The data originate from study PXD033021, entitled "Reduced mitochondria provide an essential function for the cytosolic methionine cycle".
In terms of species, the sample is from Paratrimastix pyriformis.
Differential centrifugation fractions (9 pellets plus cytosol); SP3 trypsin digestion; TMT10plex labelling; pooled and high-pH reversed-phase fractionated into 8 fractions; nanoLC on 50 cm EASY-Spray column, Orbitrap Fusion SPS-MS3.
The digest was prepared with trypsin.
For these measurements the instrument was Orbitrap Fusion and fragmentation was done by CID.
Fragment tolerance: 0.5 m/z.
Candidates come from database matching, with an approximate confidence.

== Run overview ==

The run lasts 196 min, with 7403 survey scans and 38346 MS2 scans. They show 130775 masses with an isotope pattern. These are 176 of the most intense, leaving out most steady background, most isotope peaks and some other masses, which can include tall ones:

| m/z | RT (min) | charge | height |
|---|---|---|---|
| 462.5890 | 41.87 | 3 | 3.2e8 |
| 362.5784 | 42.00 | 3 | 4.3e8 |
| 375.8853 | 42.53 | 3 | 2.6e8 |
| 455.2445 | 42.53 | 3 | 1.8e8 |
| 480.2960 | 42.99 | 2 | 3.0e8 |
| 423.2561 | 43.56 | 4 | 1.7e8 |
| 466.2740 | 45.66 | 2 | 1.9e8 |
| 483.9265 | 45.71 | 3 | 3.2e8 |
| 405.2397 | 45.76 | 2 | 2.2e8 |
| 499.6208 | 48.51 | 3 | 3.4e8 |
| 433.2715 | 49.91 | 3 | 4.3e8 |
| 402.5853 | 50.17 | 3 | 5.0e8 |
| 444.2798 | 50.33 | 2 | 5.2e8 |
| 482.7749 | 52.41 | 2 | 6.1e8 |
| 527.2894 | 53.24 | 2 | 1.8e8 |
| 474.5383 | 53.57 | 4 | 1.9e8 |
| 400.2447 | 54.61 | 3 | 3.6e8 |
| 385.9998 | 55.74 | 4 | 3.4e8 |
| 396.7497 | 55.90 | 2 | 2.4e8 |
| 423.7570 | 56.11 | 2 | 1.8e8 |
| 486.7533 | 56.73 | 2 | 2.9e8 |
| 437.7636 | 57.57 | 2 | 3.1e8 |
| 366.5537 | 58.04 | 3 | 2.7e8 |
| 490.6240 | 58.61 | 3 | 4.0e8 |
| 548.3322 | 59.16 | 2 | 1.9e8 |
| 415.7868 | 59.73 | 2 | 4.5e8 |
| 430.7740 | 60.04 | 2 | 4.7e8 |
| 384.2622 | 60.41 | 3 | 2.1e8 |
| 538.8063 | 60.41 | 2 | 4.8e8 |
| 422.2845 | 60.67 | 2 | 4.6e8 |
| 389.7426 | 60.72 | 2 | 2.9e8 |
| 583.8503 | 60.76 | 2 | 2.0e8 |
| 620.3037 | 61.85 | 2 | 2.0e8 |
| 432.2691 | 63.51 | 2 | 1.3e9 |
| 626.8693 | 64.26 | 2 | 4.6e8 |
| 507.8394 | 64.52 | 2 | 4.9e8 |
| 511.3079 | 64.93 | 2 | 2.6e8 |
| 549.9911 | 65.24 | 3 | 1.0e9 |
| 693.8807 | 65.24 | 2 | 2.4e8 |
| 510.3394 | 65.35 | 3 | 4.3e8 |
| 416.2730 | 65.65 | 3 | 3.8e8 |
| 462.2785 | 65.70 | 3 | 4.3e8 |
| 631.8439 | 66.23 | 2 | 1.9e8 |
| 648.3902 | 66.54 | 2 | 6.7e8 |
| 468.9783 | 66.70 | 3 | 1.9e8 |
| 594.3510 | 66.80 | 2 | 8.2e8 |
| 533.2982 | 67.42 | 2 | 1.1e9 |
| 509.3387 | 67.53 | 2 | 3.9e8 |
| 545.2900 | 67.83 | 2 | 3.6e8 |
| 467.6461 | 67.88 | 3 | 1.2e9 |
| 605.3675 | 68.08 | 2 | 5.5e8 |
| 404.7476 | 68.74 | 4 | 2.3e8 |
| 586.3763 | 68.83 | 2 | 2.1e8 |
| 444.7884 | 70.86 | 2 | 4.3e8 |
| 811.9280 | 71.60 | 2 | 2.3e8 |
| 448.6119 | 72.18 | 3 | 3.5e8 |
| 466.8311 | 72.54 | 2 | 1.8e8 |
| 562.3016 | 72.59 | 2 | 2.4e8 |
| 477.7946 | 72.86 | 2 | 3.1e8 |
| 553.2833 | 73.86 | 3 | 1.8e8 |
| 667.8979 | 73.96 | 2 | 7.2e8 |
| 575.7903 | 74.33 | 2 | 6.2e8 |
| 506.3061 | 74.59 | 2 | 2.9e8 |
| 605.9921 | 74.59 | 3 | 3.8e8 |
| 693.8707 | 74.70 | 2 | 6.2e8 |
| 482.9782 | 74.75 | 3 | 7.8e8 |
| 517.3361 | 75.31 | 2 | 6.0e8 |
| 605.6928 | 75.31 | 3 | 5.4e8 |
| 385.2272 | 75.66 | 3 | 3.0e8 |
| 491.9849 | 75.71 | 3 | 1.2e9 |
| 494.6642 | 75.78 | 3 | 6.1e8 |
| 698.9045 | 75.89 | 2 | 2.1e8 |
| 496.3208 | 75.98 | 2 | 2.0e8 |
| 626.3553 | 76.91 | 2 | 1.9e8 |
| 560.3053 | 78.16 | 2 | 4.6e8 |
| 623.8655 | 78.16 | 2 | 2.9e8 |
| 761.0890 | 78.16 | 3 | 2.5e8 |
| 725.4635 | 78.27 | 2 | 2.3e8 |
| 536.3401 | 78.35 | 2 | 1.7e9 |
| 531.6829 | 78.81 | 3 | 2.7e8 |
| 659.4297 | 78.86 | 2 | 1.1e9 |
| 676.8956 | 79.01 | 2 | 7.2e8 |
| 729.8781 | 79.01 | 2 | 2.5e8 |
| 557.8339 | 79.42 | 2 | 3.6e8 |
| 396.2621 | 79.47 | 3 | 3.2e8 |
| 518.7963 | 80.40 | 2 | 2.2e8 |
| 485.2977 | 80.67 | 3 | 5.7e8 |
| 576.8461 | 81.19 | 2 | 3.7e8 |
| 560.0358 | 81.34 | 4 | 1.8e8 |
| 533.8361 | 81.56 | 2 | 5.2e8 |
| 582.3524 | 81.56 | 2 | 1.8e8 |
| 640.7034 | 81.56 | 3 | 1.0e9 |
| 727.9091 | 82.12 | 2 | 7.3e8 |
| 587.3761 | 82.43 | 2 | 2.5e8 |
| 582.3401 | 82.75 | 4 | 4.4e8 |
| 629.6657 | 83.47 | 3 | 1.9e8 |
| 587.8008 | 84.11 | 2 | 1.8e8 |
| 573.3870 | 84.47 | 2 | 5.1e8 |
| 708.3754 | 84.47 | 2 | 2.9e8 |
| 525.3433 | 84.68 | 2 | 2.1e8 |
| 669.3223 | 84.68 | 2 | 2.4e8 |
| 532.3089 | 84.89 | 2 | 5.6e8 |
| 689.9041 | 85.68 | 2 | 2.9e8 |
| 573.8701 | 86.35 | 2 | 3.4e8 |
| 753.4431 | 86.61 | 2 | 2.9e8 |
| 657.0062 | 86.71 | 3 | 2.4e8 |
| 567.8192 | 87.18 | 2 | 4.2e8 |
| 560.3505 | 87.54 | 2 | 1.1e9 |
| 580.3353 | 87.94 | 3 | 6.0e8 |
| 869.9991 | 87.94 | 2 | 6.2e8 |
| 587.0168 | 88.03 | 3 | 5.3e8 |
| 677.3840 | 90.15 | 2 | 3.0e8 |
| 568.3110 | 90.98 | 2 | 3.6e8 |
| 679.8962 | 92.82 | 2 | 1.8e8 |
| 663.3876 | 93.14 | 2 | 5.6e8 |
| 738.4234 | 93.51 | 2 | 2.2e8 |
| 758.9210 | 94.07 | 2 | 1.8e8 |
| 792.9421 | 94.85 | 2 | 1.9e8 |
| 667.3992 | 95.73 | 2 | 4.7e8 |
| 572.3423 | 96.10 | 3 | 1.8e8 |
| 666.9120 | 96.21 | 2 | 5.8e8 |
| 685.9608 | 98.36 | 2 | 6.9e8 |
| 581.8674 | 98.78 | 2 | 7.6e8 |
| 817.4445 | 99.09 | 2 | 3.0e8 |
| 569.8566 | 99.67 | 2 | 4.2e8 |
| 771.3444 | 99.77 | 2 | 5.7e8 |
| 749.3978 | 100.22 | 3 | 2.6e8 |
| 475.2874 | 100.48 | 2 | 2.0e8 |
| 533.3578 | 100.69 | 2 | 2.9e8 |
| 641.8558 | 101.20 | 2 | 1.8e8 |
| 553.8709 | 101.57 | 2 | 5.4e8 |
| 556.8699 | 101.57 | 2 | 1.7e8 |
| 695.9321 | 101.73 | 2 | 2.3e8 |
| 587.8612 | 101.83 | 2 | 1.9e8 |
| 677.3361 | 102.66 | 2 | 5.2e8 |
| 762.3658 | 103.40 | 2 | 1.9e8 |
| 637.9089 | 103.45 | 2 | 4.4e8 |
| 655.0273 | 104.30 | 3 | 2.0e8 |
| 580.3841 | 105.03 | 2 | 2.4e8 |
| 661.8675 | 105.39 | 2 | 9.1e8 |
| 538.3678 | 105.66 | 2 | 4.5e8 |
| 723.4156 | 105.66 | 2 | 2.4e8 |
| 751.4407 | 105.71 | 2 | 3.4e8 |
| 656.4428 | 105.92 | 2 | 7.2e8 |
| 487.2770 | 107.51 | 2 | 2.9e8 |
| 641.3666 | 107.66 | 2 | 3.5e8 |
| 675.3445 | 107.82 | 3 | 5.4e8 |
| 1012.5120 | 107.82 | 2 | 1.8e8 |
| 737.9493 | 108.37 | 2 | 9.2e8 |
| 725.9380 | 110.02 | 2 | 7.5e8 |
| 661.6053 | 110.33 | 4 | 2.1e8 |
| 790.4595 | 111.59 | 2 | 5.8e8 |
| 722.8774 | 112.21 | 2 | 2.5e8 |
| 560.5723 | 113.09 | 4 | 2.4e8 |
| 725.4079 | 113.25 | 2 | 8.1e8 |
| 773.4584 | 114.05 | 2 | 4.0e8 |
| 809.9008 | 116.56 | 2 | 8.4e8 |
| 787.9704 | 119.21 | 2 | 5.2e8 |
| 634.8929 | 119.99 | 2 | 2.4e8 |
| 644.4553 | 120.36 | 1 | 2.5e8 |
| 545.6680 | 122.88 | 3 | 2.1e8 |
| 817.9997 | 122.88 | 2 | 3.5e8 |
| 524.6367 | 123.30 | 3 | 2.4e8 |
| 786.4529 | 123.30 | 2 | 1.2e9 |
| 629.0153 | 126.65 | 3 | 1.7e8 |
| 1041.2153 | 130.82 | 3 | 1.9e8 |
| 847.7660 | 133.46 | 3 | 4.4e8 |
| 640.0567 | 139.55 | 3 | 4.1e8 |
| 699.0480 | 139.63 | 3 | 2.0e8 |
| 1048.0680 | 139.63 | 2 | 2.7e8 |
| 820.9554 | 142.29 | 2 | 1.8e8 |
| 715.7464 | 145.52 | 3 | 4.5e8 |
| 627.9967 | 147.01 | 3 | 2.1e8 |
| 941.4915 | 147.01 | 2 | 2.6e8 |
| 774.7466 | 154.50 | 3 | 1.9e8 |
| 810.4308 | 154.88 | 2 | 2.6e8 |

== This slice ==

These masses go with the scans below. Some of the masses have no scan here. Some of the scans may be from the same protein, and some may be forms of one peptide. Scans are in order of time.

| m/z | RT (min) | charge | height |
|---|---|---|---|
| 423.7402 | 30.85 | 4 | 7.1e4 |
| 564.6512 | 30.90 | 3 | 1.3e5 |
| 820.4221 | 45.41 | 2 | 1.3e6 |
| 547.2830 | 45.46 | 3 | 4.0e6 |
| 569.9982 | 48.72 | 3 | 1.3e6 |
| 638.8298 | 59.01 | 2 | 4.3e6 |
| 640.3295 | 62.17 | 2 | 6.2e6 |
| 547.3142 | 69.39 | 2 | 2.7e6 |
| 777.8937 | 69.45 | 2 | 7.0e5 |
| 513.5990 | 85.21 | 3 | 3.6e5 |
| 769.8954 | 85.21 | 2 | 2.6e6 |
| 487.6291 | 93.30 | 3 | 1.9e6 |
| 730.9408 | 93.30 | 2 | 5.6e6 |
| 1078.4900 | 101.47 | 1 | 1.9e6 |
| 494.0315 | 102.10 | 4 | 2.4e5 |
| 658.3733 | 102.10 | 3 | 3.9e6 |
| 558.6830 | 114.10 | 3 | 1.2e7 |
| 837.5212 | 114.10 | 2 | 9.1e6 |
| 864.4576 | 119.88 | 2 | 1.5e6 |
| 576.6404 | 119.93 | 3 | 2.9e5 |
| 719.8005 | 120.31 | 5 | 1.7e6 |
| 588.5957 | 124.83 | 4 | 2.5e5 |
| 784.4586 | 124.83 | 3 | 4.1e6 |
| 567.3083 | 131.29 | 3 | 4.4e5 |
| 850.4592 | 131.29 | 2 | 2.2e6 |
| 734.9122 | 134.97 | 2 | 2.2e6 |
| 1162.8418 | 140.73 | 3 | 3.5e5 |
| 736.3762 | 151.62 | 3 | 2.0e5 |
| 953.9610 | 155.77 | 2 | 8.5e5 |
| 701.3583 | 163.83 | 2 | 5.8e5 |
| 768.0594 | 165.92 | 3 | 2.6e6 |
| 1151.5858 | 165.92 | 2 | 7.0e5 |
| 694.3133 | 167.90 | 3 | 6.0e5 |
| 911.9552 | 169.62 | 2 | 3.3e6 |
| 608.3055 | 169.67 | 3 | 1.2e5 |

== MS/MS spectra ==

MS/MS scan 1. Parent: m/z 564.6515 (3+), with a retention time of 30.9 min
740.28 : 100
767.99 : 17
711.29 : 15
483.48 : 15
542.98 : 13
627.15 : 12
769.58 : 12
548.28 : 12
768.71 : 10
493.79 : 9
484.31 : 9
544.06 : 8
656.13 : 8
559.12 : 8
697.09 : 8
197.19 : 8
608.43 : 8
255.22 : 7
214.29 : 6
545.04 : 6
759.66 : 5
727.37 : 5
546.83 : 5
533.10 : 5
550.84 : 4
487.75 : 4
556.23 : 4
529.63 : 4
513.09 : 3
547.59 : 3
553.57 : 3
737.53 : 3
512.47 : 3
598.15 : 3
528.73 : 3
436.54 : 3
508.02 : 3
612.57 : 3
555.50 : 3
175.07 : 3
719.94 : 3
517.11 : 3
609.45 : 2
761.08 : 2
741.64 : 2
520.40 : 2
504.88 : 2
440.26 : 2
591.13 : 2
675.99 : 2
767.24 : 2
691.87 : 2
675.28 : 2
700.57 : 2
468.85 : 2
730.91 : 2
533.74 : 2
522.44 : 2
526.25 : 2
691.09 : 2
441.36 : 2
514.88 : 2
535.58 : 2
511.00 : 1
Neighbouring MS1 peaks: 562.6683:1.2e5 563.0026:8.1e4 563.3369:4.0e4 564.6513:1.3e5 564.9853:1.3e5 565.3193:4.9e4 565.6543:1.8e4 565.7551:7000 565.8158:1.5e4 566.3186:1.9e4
Proposed peptide: GRPASEEK[TMT6plex]PAPAPR
Certainty: 99%
Also possible: none close
Source protein: Alpha/beta-glucosidase agdc (PAPYR_7797, A0ABQ8UG69)
Matched peaks:
175.07 → y(1)
197.19 → b(2)-NH3
214.29 → b(2)
255.22 → y(2)-NH3
440.26 → y(4)
483.48 → y(7)^2
493.79 → y(12)^3
542.98 → b(8)^2
548.28 → y(8)^2
559.12 → prec-H2O^3
608.43 → y(6)
609.45 → y(6) 13C
612.57 → y(9)^2
627.15 → b(10)^2
656.13 → y(10)^2
711.29 → b(12)^2
727.37 → b(7)
740.28 → y(12)^2
759.66 → b(13)^2

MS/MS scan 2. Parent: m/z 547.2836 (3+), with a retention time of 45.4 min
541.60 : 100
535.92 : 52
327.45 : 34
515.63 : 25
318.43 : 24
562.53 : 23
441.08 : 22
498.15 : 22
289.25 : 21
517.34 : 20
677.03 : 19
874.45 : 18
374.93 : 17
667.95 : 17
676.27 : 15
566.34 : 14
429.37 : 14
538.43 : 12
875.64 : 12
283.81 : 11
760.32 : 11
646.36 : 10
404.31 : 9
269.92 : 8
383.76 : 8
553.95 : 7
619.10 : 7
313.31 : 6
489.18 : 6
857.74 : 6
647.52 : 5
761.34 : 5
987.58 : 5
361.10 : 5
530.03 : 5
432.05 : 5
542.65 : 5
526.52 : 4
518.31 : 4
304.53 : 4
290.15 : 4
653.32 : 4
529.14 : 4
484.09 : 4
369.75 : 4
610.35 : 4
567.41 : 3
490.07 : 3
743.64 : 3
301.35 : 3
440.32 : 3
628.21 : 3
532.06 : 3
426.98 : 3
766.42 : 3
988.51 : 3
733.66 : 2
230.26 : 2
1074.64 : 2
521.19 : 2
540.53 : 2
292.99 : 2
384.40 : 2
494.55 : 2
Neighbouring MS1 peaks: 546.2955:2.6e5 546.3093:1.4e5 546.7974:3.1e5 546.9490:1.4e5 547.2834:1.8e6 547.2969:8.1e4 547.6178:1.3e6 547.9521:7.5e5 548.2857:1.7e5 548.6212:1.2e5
Proposed peptide: [TMT6plex]-AQHSLNNELDGGR
Certainty: 99%
Also possible: none close
Source protein: Transporter (PAPYR_9565, A0ABQ8U837)
Matched peaks:
283.81 → b(3)^2
289.25 → y(3)
301.35 → b(1)
327.45 → b(4)^2
383.76 → b(5)^2
404.31 → y(4)
429.37 → b(2)
441.08 → b(6)^2
498.15 → b(7)^2
517.34 → y(5)
518.31 → y(5) 13C
538.43 → a(3)
541.60 → prec-H2O^3
562.53 → b(8)^2
566.34 → b(3)
567.41 → b(3) 13C
619.10 → b(9)^2
646.36 → y(6)
647.52 → y(6) 13C
653.32 → b(4)
676.27 → b(10)^2
733.66 → b(12)^2
760.32 → y(7)
761.34 → y(7) 13C
766.42 → b(5)
874.45 → y(8)
875.64 → y(8) 13C
987.58 → y(9)
988.51 → y(9) 13C
1074.64 → y(10)

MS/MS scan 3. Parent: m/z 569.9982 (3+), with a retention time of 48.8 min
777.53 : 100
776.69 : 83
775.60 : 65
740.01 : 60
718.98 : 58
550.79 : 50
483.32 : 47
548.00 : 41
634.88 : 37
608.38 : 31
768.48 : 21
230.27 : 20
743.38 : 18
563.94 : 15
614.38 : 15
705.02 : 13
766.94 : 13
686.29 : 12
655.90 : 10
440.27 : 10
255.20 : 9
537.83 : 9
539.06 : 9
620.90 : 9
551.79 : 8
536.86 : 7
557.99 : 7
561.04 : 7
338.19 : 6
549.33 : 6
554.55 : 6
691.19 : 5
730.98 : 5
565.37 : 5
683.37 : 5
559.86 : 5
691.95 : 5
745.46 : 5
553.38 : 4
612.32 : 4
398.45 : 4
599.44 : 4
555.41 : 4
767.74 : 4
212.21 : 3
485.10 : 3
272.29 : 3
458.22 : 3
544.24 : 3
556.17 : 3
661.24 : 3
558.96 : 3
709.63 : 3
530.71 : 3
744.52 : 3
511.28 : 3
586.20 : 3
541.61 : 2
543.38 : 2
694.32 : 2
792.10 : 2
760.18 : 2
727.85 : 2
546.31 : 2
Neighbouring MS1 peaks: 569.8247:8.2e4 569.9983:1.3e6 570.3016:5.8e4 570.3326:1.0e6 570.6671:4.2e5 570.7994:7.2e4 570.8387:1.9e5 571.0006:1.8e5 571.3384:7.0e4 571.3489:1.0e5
Relative to scan 1, the neutral mass is about 16.04 Da heavier. Shared peaks include that scan's y(4), y(6), y(7)^2, y(8)^2 and y(10)^2. Shifted by that mass, divided by the ion's charge: that scan's b(7) to 743.38 (b(5) here), b(8)^2 to 550.79 (b(6)^2 here), b(10)^2 to 634.88 (b(8)^2 here), b(12)^2 to 718.98 (b(10)^2 here).
Proposed peptide: [TMT6plex]-PASEEK[TMT6plex]PAPAPR
Certainty: 99%
Also possible: none close
Source protein: Alpha/beta-glucosidase agdc (PAPYR_7797, A0ABQ8UG69)
Matched peaks:
255.20 → y(2)-NH3
272.29 → y(2)
440.27 → y(4)
483.32 → y(7)^2
511.28 → y(5)
548.00 → y(8)^2
550.79 → b(6)^2
608.38 → y(6)
614.38 → b(4)
634.88 → b(8)^2
655.90 → y(10)^2
718.98 → b(10)^2
743.38 → b(5)
744.52 → b(5) 13C

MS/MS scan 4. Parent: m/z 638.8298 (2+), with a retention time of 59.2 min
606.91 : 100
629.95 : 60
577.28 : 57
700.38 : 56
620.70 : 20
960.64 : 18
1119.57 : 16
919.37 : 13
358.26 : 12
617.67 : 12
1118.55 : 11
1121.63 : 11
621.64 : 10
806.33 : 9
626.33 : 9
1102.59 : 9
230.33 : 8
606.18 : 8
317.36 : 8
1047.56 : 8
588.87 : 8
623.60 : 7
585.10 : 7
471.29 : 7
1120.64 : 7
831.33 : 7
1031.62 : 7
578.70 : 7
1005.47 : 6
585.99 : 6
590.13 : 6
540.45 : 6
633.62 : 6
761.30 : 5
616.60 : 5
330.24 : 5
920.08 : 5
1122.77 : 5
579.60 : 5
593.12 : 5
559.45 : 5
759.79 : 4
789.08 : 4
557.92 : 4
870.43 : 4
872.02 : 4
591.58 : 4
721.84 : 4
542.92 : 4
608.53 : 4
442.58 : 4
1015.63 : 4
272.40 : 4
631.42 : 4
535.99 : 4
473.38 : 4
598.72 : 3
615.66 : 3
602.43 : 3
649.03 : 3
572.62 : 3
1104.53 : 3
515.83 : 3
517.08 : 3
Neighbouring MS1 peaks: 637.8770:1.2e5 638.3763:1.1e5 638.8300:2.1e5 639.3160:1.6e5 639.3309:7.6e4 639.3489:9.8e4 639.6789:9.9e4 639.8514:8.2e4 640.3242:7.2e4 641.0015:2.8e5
Proposed peptide: [TMT6plex]-QLNDMEAAR
Certainty: 99%
Also possible: none close
Source protein: Transporter (PAPYR_9565, A0ABQ8U837)
Matched peaks:
330.24 → a(1)
358.26 → b(1)
471.29 → b(2)
577.28 → y(5)
629.95 → prec-H2O^2
700.38 → b(4)
806.33 → y(7)
831.33 → b(5)
919.37 → y(8)
960.64 → b(6)
1031.62 → b(7)
1102.59 → b(8)

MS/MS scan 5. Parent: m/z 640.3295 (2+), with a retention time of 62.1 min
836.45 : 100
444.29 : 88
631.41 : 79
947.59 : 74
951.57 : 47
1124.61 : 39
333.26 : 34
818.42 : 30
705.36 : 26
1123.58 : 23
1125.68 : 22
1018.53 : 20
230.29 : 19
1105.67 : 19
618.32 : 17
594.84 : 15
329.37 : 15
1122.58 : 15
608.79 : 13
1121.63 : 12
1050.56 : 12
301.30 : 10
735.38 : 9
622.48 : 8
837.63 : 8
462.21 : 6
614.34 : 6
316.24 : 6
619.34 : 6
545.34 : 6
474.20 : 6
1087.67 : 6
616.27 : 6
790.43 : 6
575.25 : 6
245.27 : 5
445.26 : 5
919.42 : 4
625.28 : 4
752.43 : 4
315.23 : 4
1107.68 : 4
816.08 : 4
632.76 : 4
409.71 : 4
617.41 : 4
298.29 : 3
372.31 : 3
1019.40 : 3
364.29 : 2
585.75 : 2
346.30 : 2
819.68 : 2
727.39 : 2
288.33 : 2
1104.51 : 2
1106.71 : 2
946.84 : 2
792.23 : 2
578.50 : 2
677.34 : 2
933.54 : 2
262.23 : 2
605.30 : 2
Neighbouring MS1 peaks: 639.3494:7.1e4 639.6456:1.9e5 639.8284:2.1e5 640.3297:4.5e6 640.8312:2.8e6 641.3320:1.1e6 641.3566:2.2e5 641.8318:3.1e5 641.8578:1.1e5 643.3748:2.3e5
Proposed peptide: [TMT6plex]-VDTC[Carbamidomethyl]IEASR
Certainty: 99%
Also possible: none close
Source protein: Serine/threonine-protein phosphatase 2A 55 kDa regulatory subunit B (PAPYR_2024, A0ABQ8UQM3)
Matched peaks:
245.27 → y(2)-NH3
262.23 → y(2)
288.33 → y(5)^2
301.30 → a(1)
315.23 → y(3)-H2O
316.24 → y(3)-NH3
329.37 → b(1)
333.26 → y(3)
444.29 → b(2)
462.21 → y(4)
545.34 → b(3)
631.41 → prec-H2O^2
705.36 → b(4)
735.38 → y(6)
790.43 → a(5)
818.42 → b(5)
836.45 → y(7)
837.63 → y(7) 13C
933.54 → y(8)-H2O
947.59 → b(6)
951.57 → y(8)
1018.53 → b(7)
1019.40 → b(7) 13C
1087.67 → b(8)-H2O
1105.67 → b(8)
1106.71 → b(8) 13C

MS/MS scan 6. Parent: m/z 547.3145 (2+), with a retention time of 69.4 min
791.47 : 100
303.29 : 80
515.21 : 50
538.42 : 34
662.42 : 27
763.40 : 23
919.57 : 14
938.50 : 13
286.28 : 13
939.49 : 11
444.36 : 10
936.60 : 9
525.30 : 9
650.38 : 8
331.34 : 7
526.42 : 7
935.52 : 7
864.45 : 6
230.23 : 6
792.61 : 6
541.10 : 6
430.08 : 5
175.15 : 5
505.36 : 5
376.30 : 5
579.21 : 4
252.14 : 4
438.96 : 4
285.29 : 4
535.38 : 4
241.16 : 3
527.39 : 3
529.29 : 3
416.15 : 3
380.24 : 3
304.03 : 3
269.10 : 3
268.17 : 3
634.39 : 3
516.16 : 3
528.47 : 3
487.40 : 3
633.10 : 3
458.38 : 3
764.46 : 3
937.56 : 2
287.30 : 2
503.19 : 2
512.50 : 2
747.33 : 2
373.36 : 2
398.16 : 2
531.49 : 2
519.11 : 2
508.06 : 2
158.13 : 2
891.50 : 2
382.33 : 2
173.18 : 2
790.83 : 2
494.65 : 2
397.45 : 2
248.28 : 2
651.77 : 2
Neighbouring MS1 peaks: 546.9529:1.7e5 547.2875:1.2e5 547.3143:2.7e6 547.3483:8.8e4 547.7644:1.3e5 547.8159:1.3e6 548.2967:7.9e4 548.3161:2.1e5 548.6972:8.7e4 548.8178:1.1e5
Proposed peptide: [TMT6plex]-TLAFEQR
Certainty: 99%
Also possible: none close
Source protein: Alpha/beta-glucosidase agdc (PAPYR_7797, A0ABQ8UG69)
Matched peaks:
158.13 → y(1)-NH3
175.15 → y(1)
285.29 → y(2)-H2O
286.28 → y(2)-NH3
303.29 → a(1) or y(2)
331.34 → b(1)
444.36 → b(2)
487.40 → a(3)
515.21 → b(3)
516.16 → b(3) 13C
538.42 → prec-H2O^2
650.38 → y(5)
662.42 → b(4)
763.40 → y(6)
764.46 → y(6) 13C
791.47 → b(5)
792.61 → b(5) 13C
919.57 → b(6)

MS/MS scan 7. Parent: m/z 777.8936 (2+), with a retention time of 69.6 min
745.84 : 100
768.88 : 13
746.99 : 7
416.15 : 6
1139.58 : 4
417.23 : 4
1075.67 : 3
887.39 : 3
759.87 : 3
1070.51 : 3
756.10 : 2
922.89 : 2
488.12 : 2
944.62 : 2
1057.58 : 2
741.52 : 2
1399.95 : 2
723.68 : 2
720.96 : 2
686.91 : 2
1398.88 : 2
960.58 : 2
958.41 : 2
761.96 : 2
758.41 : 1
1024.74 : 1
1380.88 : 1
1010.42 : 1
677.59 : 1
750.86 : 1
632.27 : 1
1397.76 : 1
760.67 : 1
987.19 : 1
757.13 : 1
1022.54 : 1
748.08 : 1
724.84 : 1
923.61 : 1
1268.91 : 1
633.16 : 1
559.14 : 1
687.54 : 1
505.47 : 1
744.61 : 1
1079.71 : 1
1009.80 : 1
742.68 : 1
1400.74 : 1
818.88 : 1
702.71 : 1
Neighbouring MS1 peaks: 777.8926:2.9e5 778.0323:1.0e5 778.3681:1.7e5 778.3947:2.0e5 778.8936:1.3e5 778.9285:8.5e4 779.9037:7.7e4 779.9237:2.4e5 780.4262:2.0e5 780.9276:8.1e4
Proposed peptide: [TMT6plex]-PAM[Oxidation]SGAYTDIAGR
Certainty: 75%
Also possible: none close
Source protein: Transporter (PAPYR_9565, A0ABQ8U837), if the peptide is right
Matched peaks:
416.15 → y(4)
768.88 → prec-H2O^2

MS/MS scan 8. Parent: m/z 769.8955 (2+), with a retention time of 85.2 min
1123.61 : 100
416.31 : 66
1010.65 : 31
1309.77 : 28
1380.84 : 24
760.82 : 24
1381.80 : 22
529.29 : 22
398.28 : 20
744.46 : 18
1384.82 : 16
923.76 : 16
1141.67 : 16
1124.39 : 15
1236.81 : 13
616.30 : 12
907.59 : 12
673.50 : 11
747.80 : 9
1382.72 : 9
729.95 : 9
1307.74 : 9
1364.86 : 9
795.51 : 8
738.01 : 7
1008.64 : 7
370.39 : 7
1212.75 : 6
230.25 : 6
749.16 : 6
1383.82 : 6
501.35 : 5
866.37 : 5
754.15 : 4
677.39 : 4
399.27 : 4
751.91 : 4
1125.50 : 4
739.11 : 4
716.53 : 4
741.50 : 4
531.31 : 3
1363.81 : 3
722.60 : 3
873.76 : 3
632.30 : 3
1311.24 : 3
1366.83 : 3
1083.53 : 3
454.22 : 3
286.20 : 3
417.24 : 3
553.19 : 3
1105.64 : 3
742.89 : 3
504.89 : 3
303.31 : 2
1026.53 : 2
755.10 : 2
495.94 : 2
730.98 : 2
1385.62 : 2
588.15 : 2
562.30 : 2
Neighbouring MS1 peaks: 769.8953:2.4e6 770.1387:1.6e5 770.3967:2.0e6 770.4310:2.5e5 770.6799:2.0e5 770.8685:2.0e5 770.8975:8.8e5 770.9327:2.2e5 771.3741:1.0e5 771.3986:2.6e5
Proposed peptide: [TMT6plex]-PAMSGAYTDIAGR
Certainty: 99%
Also possible: none close
Source protein: Transporter (PAPYR_9565, A0ABQ8U837)
Matched peaks:
286.20 → y(3)-NH3
303.31 → y(3)
370.39 → a(2)
398.28 → b(2) or y(7)^2
416.31 → y(4)
417.24 → y(4) 13C
501.35 → a(3)
529.29 → b(3)
531.31 → y(5)
616.30 → b(4)
632.30 → y(6)
673.50 → b(5)
716.53 → a(6)
744.46 → b(6)
760.82 → prec-H2O^2
795.51 → y(7)
907.59 → b(7)
923.76 → y(9)
1008.64 → b(8)
1010.65 → y(10)
1105.64 → b(9)-H2O
1123.61 → b(9)
1141.67 → y(11)
1212.75 → y(12)
1236.81 → b(10)
1307.74 → b(11)
1364.86 → b(12)

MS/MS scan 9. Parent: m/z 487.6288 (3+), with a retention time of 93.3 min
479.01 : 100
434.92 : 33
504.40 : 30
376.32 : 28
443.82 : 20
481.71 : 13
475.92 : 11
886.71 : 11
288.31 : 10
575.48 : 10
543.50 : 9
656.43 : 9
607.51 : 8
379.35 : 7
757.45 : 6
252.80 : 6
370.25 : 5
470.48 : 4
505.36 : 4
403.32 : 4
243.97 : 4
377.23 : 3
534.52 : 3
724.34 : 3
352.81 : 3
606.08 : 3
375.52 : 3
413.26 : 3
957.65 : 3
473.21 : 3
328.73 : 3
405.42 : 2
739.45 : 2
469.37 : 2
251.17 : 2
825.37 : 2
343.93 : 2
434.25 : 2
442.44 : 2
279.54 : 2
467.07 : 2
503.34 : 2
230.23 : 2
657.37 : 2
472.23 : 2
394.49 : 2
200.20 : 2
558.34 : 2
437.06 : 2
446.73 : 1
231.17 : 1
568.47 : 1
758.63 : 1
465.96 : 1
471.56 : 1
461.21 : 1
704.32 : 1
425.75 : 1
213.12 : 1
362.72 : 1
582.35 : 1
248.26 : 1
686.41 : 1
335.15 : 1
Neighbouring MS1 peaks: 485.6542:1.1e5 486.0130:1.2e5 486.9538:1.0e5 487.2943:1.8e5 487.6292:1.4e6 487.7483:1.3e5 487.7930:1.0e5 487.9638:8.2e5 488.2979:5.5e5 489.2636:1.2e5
Proposed peptide: [TMT6plex]-LEALTEAQK[TMT6plex]
Certainty: 99%
Also possible: none close
Source protein: Alpha/beta-glucosidase agdc (PAPYR_7797, A0ABQ8UG69)
Matched peaks:
252.80 → y(2)^2
288.31 → y(3)^2
328.73 → b(4)^2
352.81 → y(4)^2
376.32 → y(1)
377.23 → y(1) 13C
379.35 → b(5)^2
403.32 → y(5)^2
434.92 → b(6)-H2O^2
443.82 → b(6)^2
479.01 → b(7)^2
481.71 → prec-H2O^3
504.40 → y(2)
505.36 → y(2) 13C
543.50 → b(8)^2 or b(3)
575.48 → y(3)
656.43 → b(4)
657.37 → b(4) 13C
757.45 → b(5)
758.63 → b(5) 13C
886.71 → b(6)
957.65 → b(7)

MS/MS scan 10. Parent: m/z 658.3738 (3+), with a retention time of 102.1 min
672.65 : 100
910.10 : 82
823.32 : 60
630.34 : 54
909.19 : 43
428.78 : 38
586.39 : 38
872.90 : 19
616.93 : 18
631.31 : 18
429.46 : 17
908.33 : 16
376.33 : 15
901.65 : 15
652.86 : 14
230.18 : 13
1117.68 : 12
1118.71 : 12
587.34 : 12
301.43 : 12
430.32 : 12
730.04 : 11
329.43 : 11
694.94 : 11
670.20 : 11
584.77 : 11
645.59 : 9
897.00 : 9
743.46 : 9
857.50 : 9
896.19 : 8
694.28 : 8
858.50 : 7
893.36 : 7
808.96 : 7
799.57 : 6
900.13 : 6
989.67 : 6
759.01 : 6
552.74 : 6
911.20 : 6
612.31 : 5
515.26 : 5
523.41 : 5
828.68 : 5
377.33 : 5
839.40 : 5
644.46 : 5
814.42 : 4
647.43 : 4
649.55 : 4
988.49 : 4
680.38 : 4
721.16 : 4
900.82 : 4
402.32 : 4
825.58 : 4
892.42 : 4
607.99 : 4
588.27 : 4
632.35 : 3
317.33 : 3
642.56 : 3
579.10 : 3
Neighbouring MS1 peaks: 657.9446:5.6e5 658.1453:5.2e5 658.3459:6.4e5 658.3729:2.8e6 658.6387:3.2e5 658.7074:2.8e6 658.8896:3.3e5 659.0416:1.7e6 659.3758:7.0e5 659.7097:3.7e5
Proposed peptide: [TMT6plex]-VWDINMENRPLK[TMT6plex]
Certainty: 99%
Also possible: none close
Source protein: Serine/threonine-protein phosphatase 2A 55 kDa regulatory subunit B (PAPYR_2024, A0ABQ8UQM3)
Matched peaks:
301.43 → a(1)
329.43 → b(1) or y(6)^3
376.33 → y(1)
377.33 → y(1) 13C
428.78 → y(5)^2
515.26 → b(2)
586.39 → y(3)
587.34 → y(3) 13C
612.31 → b(3)-H2O
630.34 → b(3)
631.31 → b(3) 13C
672.65 → y(9)^2
730.04 → y(10)^2
743.46 → b(4)
799.57 → b(11)^2
823.32 → y(11)^2
857.50 → b(5)
988.49 → b(6)
1117.68 → b(7)

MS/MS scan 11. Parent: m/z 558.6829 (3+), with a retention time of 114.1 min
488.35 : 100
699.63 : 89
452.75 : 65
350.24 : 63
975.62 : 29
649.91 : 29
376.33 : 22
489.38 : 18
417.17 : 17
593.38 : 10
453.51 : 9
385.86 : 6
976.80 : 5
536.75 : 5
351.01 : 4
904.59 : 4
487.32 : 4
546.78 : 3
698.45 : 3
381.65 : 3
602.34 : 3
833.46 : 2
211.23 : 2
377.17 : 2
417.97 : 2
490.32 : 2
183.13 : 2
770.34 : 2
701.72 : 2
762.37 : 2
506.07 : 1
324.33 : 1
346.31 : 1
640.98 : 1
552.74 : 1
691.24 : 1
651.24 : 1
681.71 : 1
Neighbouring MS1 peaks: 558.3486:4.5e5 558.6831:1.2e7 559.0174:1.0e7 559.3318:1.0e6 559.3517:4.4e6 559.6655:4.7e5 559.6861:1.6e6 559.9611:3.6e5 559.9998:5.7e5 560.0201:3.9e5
Proposed peptide: [TMT6plex]-YLNAAAAAPLIK[TMT6plex]
Certainty: 99%
Also possible: none close
Source protein: Transporter (PAPYR_9565, A0ABQ8U837)
Matched peaks:
350.24 → y(4)^2
376.33 → y(1)
377.17 → y(1) 13C
385.86 → y(5)^2
417.17 → b(6)^2
452.75 → b(7)^2
488.35 → b(8)^2 or b(2)-H2O
489.38 → y(2)
490.32 → y(2) 13C
536.75 → b(9)^2
593.38 → b(10)^2
649.91 → b(11)^2
699.63 → y(4)
833.46 → b(6)
904.59 → b(7)
975.62 → b(8)
976.80 → b(8) 13C

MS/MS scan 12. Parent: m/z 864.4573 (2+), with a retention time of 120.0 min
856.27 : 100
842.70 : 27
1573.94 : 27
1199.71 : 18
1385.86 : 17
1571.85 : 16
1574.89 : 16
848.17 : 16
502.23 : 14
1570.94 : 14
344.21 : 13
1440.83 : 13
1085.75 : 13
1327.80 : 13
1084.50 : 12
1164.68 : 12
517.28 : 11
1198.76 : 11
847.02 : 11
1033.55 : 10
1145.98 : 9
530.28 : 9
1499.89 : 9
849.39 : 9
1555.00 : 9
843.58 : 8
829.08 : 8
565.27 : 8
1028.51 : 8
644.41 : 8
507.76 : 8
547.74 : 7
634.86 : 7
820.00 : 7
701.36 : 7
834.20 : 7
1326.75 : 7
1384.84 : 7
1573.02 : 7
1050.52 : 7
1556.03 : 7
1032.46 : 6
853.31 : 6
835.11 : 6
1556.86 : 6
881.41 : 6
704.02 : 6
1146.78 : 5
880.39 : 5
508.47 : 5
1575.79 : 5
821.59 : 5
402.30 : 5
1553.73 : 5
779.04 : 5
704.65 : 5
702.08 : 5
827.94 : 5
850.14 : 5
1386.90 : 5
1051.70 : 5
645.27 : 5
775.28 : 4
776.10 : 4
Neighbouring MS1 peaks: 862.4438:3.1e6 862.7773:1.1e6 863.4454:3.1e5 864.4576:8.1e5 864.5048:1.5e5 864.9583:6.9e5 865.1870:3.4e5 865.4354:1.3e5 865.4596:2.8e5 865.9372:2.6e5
Proposed peptide: [TMT6plex]-NWNGFTTLYINR
Certainty: 99%
Also possible: none close
Source protein: Alpha/beta-glucosidase agdc (PAPYR_7797, A0ABQ8UG69)
Matched peaks:
344.21 → b(1)
402.30 → y(3)
502.23 → a(2)
530.28 → b(2)
565.27 → y(4)
644.41 → b(3)
701.36 → b(4)
848.17 → b(5)
856.27 → prec-NH3^2
880.39 → y(7)
1032.46 → b(7)-H2O
1033.55 → b(7)-NH3
1050.52 → b(7)
1051.70 → b(7) 13C
1084.50 → y(9)
1198.76 → y(10)
1326.75 → b(9)
1384.84 → y(11)
1553.73 → b(11)

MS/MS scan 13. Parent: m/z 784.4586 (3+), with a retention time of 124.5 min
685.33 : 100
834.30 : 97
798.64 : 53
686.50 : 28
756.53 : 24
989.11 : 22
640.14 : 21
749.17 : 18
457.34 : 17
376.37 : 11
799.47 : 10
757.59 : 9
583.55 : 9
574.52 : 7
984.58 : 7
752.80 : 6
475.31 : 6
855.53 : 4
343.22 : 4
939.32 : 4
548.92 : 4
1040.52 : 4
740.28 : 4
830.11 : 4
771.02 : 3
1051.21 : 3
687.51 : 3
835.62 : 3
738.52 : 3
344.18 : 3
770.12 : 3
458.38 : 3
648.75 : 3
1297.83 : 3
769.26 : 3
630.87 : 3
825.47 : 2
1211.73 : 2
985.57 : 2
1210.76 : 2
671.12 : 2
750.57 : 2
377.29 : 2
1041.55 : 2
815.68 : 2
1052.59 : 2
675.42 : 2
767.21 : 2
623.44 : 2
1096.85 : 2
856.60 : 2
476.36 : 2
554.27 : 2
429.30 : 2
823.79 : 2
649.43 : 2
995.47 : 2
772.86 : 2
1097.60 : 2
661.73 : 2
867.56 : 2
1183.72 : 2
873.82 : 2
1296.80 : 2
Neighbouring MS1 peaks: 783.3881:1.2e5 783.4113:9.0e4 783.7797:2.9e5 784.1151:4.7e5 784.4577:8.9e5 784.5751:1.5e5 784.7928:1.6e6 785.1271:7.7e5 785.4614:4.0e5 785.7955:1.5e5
Proposed peptide: [TMT6plex]-NLPPESQTSLAEVAPLVK[TMT6plex]
Certainty: 99%
Also possible: none close
Source protein: Transporter (PAPYR_9565, A0ABQ8U837)
Matched peaks:
343.22 → y(4)^2
376.37 → y(1)
377.29 → y(1) 13C
457.34 → b(2) or y(2)-H2O
475.31 → y(2)
476.36 → y(2) 13C
583.55 → b(9)-H2O^2
640.14 → b(10)-H2O^2
648.75 → b(10)^2
685.33 → y(4)
686.50 → y(4) 13C
738.52 → y(5)-H2O
749.17 → b(12)^2
756.53 → y(5)
757.59 → y(5) 13C
798.64 → b(13)^2
834.30 → b(14)^2
855.53 → y(6)
856.60 → y(6) 13C
984.58 → y(7)
985.57 → y(7) 13C
995.47 → b(7)

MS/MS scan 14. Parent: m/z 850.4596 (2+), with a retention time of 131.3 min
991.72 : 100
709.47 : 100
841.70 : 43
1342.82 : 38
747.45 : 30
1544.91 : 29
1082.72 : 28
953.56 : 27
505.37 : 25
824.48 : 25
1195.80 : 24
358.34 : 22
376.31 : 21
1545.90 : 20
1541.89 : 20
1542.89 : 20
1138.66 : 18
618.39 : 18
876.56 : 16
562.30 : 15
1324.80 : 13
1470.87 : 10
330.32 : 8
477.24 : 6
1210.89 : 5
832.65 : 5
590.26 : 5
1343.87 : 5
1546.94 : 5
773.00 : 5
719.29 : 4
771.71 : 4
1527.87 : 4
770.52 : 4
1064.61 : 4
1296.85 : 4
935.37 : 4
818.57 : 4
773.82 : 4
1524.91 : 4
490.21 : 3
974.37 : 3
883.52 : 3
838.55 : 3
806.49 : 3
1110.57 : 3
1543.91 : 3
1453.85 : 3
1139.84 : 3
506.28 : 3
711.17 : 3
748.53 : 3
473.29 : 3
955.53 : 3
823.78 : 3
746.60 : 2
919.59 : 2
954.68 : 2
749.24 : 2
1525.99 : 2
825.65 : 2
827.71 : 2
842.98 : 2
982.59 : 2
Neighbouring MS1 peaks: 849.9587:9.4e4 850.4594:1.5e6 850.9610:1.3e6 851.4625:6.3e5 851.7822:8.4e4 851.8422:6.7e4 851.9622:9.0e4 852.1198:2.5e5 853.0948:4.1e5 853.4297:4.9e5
Proposed peptide: [TMT6plex]-QFLEEDFWK[TMT6plex]
Certainty: 99%
Also possible: none close
Source protein: Alpha/beta-glucosidase agdc (PAPYR_7797, A0ABQ8UG69)
Matched peaks:
330.32 → a(1)
358.34 → b(1)
376.31 → y(1)
505.37 → b(2)
506.28 → b(2) 13C
562.30 → y(2)
618.39 → b(3)
709.47 → y(3)
747.45 → b(4)
748.53 → b(4) 13C
806.49 → y(4)-H2O
824.48 → y(4)
825.65 → y(4) 13C
841.70 → prec-H2O^2
876.56 → b(5)
953.56 → y(5)
954.68 → y(5) 13C
991.72 → b(6)
1064.61 → y(6)-H2O
1082.72 → y(6)
1138.66 → b(7)
1139.84 → b(7) 13C
1195.80 → y(7)
1324.80 → b(8)
1342.82 → y(8)
1343.87 → y(8) 13C

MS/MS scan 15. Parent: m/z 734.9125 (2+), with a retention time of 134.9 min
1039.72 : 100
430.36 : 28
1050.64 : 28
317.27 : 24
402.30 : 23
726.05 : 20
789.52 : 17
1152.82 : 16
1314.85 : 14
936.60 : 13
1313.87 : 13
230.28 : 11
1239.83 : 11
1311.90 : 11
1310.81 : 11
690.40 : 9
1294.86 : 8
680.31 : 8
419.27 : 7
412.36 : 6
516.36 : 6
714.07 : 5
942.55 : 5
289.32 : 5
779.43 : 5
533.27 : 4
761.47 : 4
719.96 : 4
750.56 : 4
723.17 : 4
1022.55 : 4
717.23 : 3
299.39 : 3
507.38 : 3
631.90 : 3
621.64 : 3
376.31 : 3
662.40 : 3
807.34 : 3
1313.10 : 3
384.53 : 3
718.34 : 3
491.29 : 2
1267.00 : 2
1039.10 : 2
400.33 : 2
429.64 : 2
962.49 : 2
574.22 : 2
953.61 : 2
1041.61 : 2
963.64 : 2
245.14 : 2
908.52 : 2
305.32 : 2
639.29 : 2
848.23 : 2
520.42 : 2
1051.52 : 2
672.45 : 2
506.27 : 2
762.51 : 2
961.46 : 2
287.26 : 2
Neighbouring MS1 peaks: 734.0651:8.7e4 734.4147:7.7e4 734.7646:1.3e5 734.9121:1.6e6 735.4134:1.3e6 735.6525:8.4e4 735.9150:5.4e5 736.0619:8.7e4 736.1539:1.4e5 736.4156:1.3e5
Proposed peptide: [TMT6plex]-SLPYVFNPFR
Certainty: 99%
Also possible: none close
Source protein: Alpha/beta-glucosidase agdc (PAPYR_7797, A0ABQ8UG69)
Matched peaks:
289.32 → a(1)
317.27 → b(1)
402.30 → y(3)-NH3 or a(2)
412.36 → b(2)-H2O
419.27 → y(3)
430.36 → b(2)
516.36 → y(4)-NH3
533.27 → y(4)
672.45 → b(4)-H2O
680.31 → y(5)
690.40 → b(4)
726.05 → prec-H2O^2
779.43 → y(6)
789.52 → b(5)
936.60 → b(6)
942.55 → y(7)
1039.72 → y(8)
1050.64 → b(7)
1051.52 → b(7) 13C
1152.82 → y(9)
1294.86 → b(9)

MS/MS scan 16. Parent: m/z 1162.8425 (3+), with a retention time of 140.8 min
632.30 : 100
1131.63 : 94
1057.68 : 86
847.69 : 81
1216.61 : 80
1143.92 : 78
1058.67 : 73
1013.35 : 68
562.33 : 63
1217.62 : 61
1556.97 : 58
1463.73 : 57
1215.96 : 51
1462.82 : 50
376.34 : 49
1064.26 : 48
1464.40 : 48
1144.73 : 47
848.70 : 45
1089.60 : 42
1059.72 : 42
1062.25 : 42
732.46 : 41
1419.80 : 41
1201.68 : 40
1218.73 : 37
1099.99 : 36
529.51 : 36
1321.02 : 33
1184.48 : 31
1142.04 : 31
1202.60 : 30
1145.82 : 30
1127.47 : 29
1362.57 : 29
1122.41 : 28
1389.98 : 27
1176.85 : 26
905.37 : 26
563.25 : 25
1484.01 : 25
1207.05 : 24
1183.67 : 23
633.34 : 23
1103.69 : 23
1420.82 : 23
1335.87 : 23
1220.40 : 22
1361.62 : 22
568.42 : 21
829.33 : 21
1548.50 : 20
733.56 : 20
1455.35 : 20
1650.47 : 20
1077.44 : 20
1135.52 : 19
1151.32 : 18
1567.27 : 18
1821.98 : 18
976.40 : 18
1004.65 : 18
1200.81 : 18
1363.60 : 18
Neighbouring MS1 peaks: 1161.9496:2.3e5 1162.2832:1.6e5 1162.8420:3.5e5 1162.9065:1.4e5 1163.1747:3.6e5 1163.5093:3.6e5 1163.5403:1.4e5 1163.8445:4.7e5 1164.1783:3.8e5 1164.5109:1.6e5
Proposed peptide: [Acetyl]-M[Oxidation]DFPHVDTSLC[Carbamidomethyl]TGC[Carbamidomethyl]GTC[Carbamidomethyl]ASNC[Carbamidomethyl]PIDGLWK[TMT6plex]
Certainty: 90%
Also possible: none close
Source protein: 4Fe4S ferredoxin (PAPYR_13543, A0ABQ8UHF8)
Matched peaks:
376.34 → y(1)
529.51 → y(7)^2
562.33 → y(2)
563.25 → y(2) 13C
732.46 → y(4)
733.56 → y(4) 13C
847.69 → y(5)
848.70 → y(5) 13C
1013.35 → y(16)^2
1057.68 → y(7)
1058.67 → y(7) 13C
1099.99 → y(27)^3
1135.52 → b(20)^2
1143.92 → y(18)^2
1183.67 → b(10)-H2O
1201.68 → b(10)
1202.60 → b(10) 13C
1321.02 → b(23)^2
1361.62 → b(11)
1462.82 → b(12) or b(26)^2

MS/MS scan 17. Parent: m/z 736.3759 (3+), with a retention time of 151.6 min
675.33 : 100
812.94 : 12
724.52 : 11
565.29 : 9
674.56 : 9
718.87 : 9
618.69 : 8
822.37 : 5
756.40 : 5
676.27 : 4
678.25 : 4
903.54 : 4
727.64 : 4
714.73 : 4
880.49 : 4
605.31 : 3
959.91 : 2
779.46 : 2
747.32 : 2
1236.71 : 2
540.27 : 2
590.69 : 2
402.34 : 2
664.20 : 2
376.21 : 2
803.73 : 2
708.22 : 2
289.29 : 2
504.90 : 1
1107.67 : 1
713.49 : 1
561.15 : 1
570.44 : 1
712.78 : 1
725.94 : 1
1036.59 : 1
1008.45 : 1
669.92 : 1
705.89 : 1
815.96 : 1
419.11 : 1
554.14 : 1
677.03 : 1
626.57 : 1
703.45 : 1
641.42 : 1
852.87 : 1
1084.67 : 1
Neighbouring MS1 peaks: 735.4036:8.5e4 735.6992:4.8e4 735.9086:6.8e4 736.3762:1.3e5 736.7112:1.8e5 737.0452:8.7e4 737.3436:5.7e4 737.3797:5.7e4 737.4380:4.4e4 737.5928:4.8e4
Proposed peptide: [TMT6plex]-FYPANWN[Deamidated]GFTTLYINR
Certainty: 90%
Also possible: none close
Source protein: Alpha/beta-glucosidase agdc (PAPYR_7797, A0ABQ8UG69)
Matched peaks:
565.29 → y(4)
678.25 → y(5)
714.73 → b(10)^2
756.40 → b(11)-H2O^2
779.46 → y(6)
812.94 → b(12)-H2O^2
822.37 → b(5)
880.49 → y(7)
903.54 → b(13)^2
959.91 → b(14)^2

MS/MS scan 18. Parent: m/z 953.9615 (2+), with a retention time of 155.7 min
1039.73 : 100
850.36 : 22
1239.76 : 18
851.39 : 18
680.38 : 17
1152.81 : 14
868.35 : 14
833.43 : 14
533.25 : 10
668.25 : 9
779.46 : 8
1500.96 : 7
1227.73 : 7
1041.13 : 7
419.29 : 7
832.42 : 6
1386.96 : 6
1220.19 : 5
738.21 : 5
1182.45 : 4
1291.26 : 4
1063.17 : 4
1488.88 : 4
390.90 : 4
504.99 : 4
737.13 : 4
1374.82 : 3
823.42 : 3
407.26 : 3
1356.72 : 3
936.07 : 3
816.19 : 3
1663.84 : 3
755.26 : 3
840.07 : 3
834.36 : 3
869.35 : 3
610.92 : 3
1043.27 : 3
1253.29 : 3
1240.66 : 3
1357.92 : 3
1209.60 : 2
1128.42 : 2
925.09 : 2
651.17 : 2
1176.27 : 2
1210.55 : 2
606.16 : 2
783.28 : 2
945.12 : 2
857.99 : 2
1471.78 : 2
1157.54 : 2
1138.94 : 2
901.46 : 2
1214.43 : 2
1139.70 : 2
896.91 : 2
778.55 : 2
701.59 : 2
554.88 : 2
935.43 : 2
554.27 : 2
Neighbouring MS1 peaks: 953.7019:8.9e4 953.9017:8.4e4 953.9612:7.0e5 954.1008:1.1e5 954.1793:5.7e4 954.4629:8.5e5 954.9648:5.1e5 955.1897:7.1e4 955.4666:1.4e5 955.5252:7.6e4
Compared with scan 15, this peptide measures about 438.10 Da heavier. The peaks in common include that scan's y(3), y(4), y(5), y(6), y(8) and y(9). Shifted by that mass: that scan's b(1) to 755.26 (b(6) here), b(2) to 868.35 (b(7) here), b(4) to 1128.42 (b(9) here), b(5) to 1227.73 (b(10) here), b(6) to 1374.82 (b(11) here).
Proposed peptide: NEYNFSLPYVFNPFR
Certainty: 99%
Also possible: none close
Source protein: Alpha/beta-glucosidase agdc (PAPYR_7797, A0ABQ8UG69)
Matched peaks:
407.26 → b(3)
419.29 → y(3)
533.25 → y(4)
668.25 → b(5)
680.38 → y(5)
755.26 → b(6)
779.46 → y(6)
850.36 → b(7)-H2O
868.35 → b(7)
869.35 → b(7) 13C
945.12 → prec-H2O^2
1039.73 → y(8)
1128.42 → b(9)
1152.81 → y(9)
1209.60 → b(10)-H2O
1227.73 → b(10)
1239.76 → y(10)
1240.66 → y(10) 13C
1356.72 → b(11)-H2O
1374.82 → b(11)
1386.96 → y(11)
1471.78 → b(12)-NH3
1488.88 → b(12)
1500.96 → y(12)
1663.84 → y(13)

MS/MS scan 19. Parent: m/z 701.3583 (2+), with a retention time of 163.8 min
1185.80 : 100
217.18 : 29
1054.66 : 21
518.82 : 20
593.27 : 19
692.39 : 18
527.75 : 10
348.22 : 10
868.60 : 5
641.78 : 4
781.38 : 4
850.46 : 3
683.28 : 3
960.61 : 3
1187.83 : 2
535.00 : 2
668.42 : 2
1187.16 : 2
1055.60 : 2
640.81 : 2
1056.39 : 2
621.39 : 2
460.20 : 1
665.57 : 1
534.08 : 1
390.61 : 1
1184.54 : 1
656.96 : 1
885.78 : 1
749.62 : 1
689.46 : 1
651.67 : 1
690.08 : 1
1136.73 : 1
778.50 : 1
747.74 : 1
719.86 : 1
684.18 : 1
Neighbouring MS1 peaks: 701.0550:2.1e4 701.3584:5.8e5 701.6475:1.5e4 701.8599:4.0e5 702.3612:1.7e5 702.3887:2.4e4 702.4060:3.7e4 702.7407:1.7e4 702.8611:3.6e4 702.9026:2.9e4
Proposed peptide: [TMT6plex]-YFQLSWMPT
Certainty: 99%
Also possible: none close
Source protein: Alpha/beta-glucosidase agdc (PAPYR_7797, A0ABQ8UG69)
Matched peaks:
217.18 → y(2)
348.22 → y(3)
668.42 → b(3)
692.39 → prec-H2O^2
781.38 → b(4)
850.46 → b(5)-H2O
868.60 → b(5)
1054.66 → b(6)
1055.60 → b(6) 13C
1185.80 → b(7)

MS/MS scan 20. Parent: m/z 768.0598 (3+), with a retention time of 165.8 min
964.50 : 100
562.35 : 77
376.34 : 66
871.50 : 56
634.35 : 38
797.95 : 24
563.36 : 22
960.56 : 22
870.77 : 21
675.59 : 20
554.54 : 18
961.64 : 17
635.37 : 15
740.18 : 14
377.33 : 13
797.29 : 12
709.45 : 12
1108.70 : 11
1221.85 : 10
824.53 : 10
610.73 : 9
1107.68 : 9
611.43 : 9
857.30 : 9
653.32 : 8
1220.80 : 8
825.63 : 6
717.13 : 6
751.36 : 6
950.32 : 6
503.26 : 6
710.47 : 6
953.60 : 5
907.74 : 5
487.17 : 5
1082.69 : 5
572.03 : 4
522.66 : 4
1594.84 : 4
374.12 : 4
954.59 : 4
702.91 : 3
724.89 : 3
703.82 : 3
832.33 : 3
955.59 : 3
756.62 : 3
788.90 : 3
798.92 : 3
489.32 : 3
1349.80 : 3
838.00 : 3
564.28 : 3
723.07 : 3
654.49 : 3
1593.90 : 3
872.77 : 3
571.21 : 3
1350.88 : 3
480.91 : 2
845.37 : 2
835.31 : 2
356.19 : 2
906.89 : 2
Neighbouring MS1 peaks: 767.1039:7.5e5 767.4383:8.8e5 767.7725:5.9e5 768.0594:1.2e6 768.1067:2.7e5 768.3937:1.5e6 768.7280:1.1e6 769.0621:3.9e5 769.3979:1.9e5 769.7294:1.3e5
Relative to scan 14, the neutral mass is about 602.25 Da heavier. Recurring here: that scan's y(1), y(2), y(3), y(4), y(5) and y(6). Shifted by that mass: scan 14's b(1) to 960.56 (b(6) here), b(2) to 1107.68 (b(7) here), b(3) to 1220.80 (b(8) here), b(4) to 1349.80 (b(9) here), b(6) to 1593.90 (b(11) here).
Proposed peptide: [TMT6plex]-SWMPTQFLEEDFWK[TMT6plex]
Certainty: 99%
Also possible: none close
Source protein: Alpha/beta-glucosidase agdc (PAPYR_7797, A0ABQ8UG69)
Matched peaks:
376.34 → y(1)
377.33 → y(1) 13C
503.26 → b(2)
554.54 → b(7)^2
562.35 → y(2)
563.36 → y(2) 13C
610.73 → b(8)^2
634.35 → b(3)
635.37 → b(3) 13C
675.59 → b(9)^2
709.45 → y(3)
710.47 → y(3) 13C
740.18 → b(10)^2
797.29 → b(11)^2
824.53 → y(4)
825.63 → y(4) 13C
870.77 → b(12)^2
953.60 → y(5)
954.59 → y(5) 13C
960.56 → b(6)
1082.69 → y(6)
1107.68 → b(7)
1220.80 → b(8)
1349.80 → b(9)
1350.88 → b(9) 13C
1593.90 → b(11)

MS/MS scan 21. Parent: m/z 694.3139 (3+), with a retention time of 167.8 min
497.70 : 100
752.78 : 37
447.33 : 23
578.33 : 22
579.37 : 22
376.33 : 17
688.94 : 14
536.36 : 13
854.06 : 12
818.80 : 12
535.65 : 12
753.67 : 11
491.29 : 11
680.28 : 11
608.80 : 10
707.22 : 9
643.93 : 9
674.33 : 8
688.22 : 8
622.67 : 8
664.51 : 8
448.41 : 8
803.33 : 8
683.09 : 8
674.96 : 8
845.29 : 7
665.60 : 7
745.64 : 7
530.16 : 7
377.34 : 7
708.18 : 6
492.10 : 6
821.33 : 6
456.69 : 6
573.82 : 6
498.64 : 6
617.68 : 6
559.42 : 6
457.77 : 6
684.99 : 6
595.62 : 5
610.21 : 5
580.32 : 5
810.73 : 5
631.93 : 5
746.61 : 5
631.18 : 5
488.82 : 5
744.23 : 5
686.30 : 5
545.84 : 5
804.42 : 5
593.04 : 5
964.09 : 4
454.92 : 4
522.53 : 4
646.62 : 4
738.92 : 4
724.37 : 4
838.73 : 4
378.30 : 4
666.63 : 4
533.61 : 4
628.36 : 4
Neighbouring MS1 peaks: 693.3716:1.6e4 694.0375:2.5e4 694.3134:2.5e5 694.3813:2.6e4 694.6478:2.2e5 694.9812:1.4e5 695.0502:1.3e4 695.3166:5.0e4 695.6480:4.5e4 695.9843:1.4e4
Proposed peptide: not identified

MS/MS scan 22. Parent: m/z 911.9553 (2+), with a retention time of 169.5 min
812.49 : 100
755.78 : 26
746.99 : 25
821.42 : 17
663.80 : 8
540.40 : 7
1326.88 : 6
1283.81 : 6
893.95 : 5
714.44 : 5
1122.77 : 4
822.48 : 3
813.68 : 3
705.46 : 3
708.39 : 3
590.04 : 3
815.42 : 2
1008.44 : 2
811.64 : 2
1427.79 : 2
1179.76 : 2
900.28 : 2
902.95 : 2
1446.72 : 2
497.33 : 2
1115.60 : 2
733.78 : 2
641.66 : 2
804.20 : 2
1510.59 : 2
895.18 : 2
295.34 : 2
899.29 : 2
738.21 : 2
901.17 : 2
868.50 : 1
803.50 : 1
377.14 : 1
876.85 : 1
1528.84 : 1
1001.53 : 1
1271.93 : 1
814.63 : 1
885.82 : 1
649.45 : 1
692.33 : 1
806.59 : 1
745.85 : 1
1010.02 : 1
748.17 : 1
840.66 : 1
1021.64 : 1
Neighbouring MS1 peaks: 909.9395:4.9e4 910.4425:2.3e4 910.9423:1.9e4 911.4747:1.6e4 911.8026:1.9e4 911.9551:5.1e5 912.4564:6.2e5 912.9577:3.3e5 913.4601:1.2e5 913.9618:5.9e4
Proposed peptide: [TMT6plex]-FYPANWNGFTTLY
Certainty: 90%
Also possible: none close
Source protein: Alpha/beta-glucosidase agdc (PAPYR_7797, A0ABQ8UG69)
Matched peaks:
540.40 → b(2)
708.39 → b(4)
815.42 → y(7)
1008.44 → b(6)
1122.77 → b(7)
1179.76 → b(8)
1283.81 → y(11)
1326.88 → b(9)
1427.79 → b(10)

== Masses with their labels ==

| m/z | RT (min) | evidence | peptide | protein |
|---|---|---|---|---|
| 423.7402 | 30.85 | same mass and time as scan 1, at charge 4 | GRPASEEK[TMT6plex]PAPAPR | Alpha/beta-glucosidase agdc (A0ABQ8UG69) |
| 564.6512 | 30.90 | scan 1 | GRPASEEK[TMT6plex]PAPAPR | Alpha/beta-glucosidase agdc (A0ABQ8UG69) |
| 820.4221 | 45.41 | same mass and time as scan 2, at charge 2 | [TMT6plex]-AQHSLNNELDGGR | Transporter (A0ABQ8U837) |
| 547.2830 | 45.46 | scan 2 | [TMT6plex]-AQHSLNNELDGGR | Transporter (A0ABQ8U837) |
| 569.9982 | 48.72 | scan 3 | [TMT6plex]-PASEEK[TMT6plex]PAPAPR | Alpha/beta-glucosidase agdc (A0ABQ8UG69) |
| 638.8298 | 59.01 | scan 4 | [TMT6plex]-QLNDMEAAR | Transporter (A0ABQ8U837) |
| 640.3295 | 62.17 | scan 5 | [TMT6plex]-VDTC[Carbamidomethyl]IEASR | Serine/threonine-protein phosphatase 2A 55 kDa regulatory subunit B (A0ABQ8UQM3) |
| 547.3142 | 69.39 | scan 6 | [TMT6plex]-TLAFEQR | Alpha/beta-glucosidase agdc (A0ABQ8UG69) |
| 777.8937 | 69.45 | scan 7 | [TMT6plex]-PAM[Oxidation]SGAYTDIAGR (uncertain) | Transporter (A0ABQ8U837), if the peptide is right |
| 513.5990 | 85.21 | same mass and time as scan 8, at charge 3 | [TMT6plex]-PAMSGAYTDIAGR | Transporter (A0ABQ8U837) |
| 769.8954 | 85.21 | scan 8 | [TMT6plex]-PAMSGAYTDIAGR | Transporter (A0ABQ8U837) |
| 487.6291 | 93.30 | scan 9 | [TMT6plex]-LEALTEAQK[TMT6plex] | Alpha/beta-glucosidase agdc (A0ABQ8UG69) |
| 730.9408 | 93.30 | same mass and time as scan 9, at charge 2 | [TMT6plex]-LEALTEAQK[TMT6plex] | Alpha/beta-glucosidase agdc (A0ABQ8UG69) |
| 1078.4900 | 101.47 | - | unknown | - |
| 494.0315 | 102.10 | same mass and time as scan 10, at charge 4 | [TMT6plex]-VWDINMENRPLK[TMT6plex] | Serine/threonine-protein phosphatase 2A 55 kDa regulatory subunit B (A0ABQ8UQM3) |
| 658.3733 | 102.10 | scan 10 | [TMT6plex]-VWDINMENRPLK[TMT6plex] | Serine/threonine-protein phosphatase 2A 55 kDa regulatory subunit B (A0ABQ8UQM3) |
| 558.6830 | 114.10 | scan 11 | [TMT6plex]-YLNAAAAAPLIK[TMT6plex] | Transporter (A0ABQ8U837) |
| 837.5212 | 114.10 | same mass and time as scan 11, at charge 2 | [TMT6plex]-YLNAAAAAPLIK[TMT6plex] | Transporter (A0ABQ8U837) |
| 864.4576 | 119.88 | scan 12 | [TMT6plex]-NWNGFTTLYINR | Alpha/beta-glucosidase agdc (A0ABQ8UG69) |
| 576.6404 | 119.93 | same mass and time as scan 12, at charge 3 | [TMT6plex]-NWNGFTTLYINR | Alpha/beta-glucosidase agdc (A0ABQ8UG69) |
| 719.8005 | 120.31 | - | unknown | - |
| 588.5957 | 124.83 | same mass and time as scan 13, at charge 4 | [TMT6plex]-NLPPESQTSLAEVAPLVK[TMT6plex] | Transporter (A0ABQ8U837) |
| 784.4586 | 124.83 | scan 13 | [TMT6plex]-NLPPESQTSLAEVAPLVK[TMT6plex] | Transporter (A0ABQ8U837) |
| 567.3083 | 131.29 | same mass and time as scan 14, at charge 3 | [TMT6plex]-QFLEEDFWK[TMT6plex] | Alpha/beta-glucosidase agdc (A0ABQ8UG69) |
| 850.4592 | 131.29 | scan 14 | [TMT6plex]-QFLEEDFWK[TMT6plex] | Alpha/beta-glucosidase agdc (A0ABQ8UG69) |
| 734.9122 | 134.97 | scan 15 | [TMT6plex]-SLPYVFNPFR | Alpha/beta-glucosidase agdc (A0ABQ8UG69) |
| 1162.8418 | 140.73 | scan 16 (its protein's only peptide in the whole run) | [Acetyl]-M[Oxidation]DFPHVDTSLC[Carbamidomethyl]TGC[Carbamidomethyl]GTC[Carbamidomethyl]ASNC[Carbamidomethyl]PIDGLWK[TMT6plex] | 4Fe4S ferredoxin (A0ABQ8UHF8) (rests on one peptide) |
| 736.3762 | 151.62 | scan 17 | [TMT6plex]-FYPANWN[Deamidated]GFTTLYINR | Alpha/beta-glucosidase agdc (A0ABQ8UG69) |
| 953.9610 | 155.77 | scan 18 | NEYNFSLPYVFNPFR | Alpha/beta-glucosidase agdc (A0ABQ8UG69) |
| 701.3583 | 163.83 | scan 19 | [TMT6plex]-YFQLSWMPT | Alpha/beta-glucosidase agdc (A0ABQ8UG69) |
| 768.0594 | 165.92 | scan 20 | [TMT6plex]-SWMPTQFLEEDFWK[TMT6plex] | Alpha/beta-glucosidase agdc (A0ABQ8UG69) |
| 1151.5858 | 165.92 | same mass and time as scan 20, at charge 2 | [TMT6plex]-SWMPTQFLEEDFWK[TMT6plex] | Alpha/beta-glucosidase agdc (A0ABQ8UG69) |
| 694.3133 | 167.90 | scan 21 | unknown | - |
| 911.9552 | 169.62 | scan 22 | [TMT6plex]-FYPANWNGFTTLY | Alpha/beta-glucosidase agdc (A0ABQ8UG69) |
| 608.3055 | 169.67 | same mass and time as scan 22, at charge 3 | [TMT6plex]-FYPANWNGFTTLY | Alpha/beta-glucosidase agdc (A0ABQ8UG69) |

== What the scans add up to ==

- Scans 1, 3, 6, 9, 12, 14, 15, 17, 18, 19, 20 and 22: 12 peptides of Alpha/beta-glucosidase agdc (PAPYR_7797, A0ABQ8UG69). These scans cover residues 34-47, 183-200, 217-223, 236-250, 341-349 and 360-375 of its 619 residues.
- Scans 2, 4, 8, 11 and 13: 5 peptides of Transporter (PAPYR_9565, A0ABQ8U837). These scans cover residues 769-786, 788-800, 1087-1107 and 1131-1143 of its 1211 residues. Scan 7 may belong here too.
- Scans 5 and 10: 2 peptides of Serine/threonine-protein phosphatase 2A 55 kDa regulatory subunit B (PAPYR_2024, A0ABQ8UQM3). These scans cover residues 255-266 and 320-328 of its 399 residues.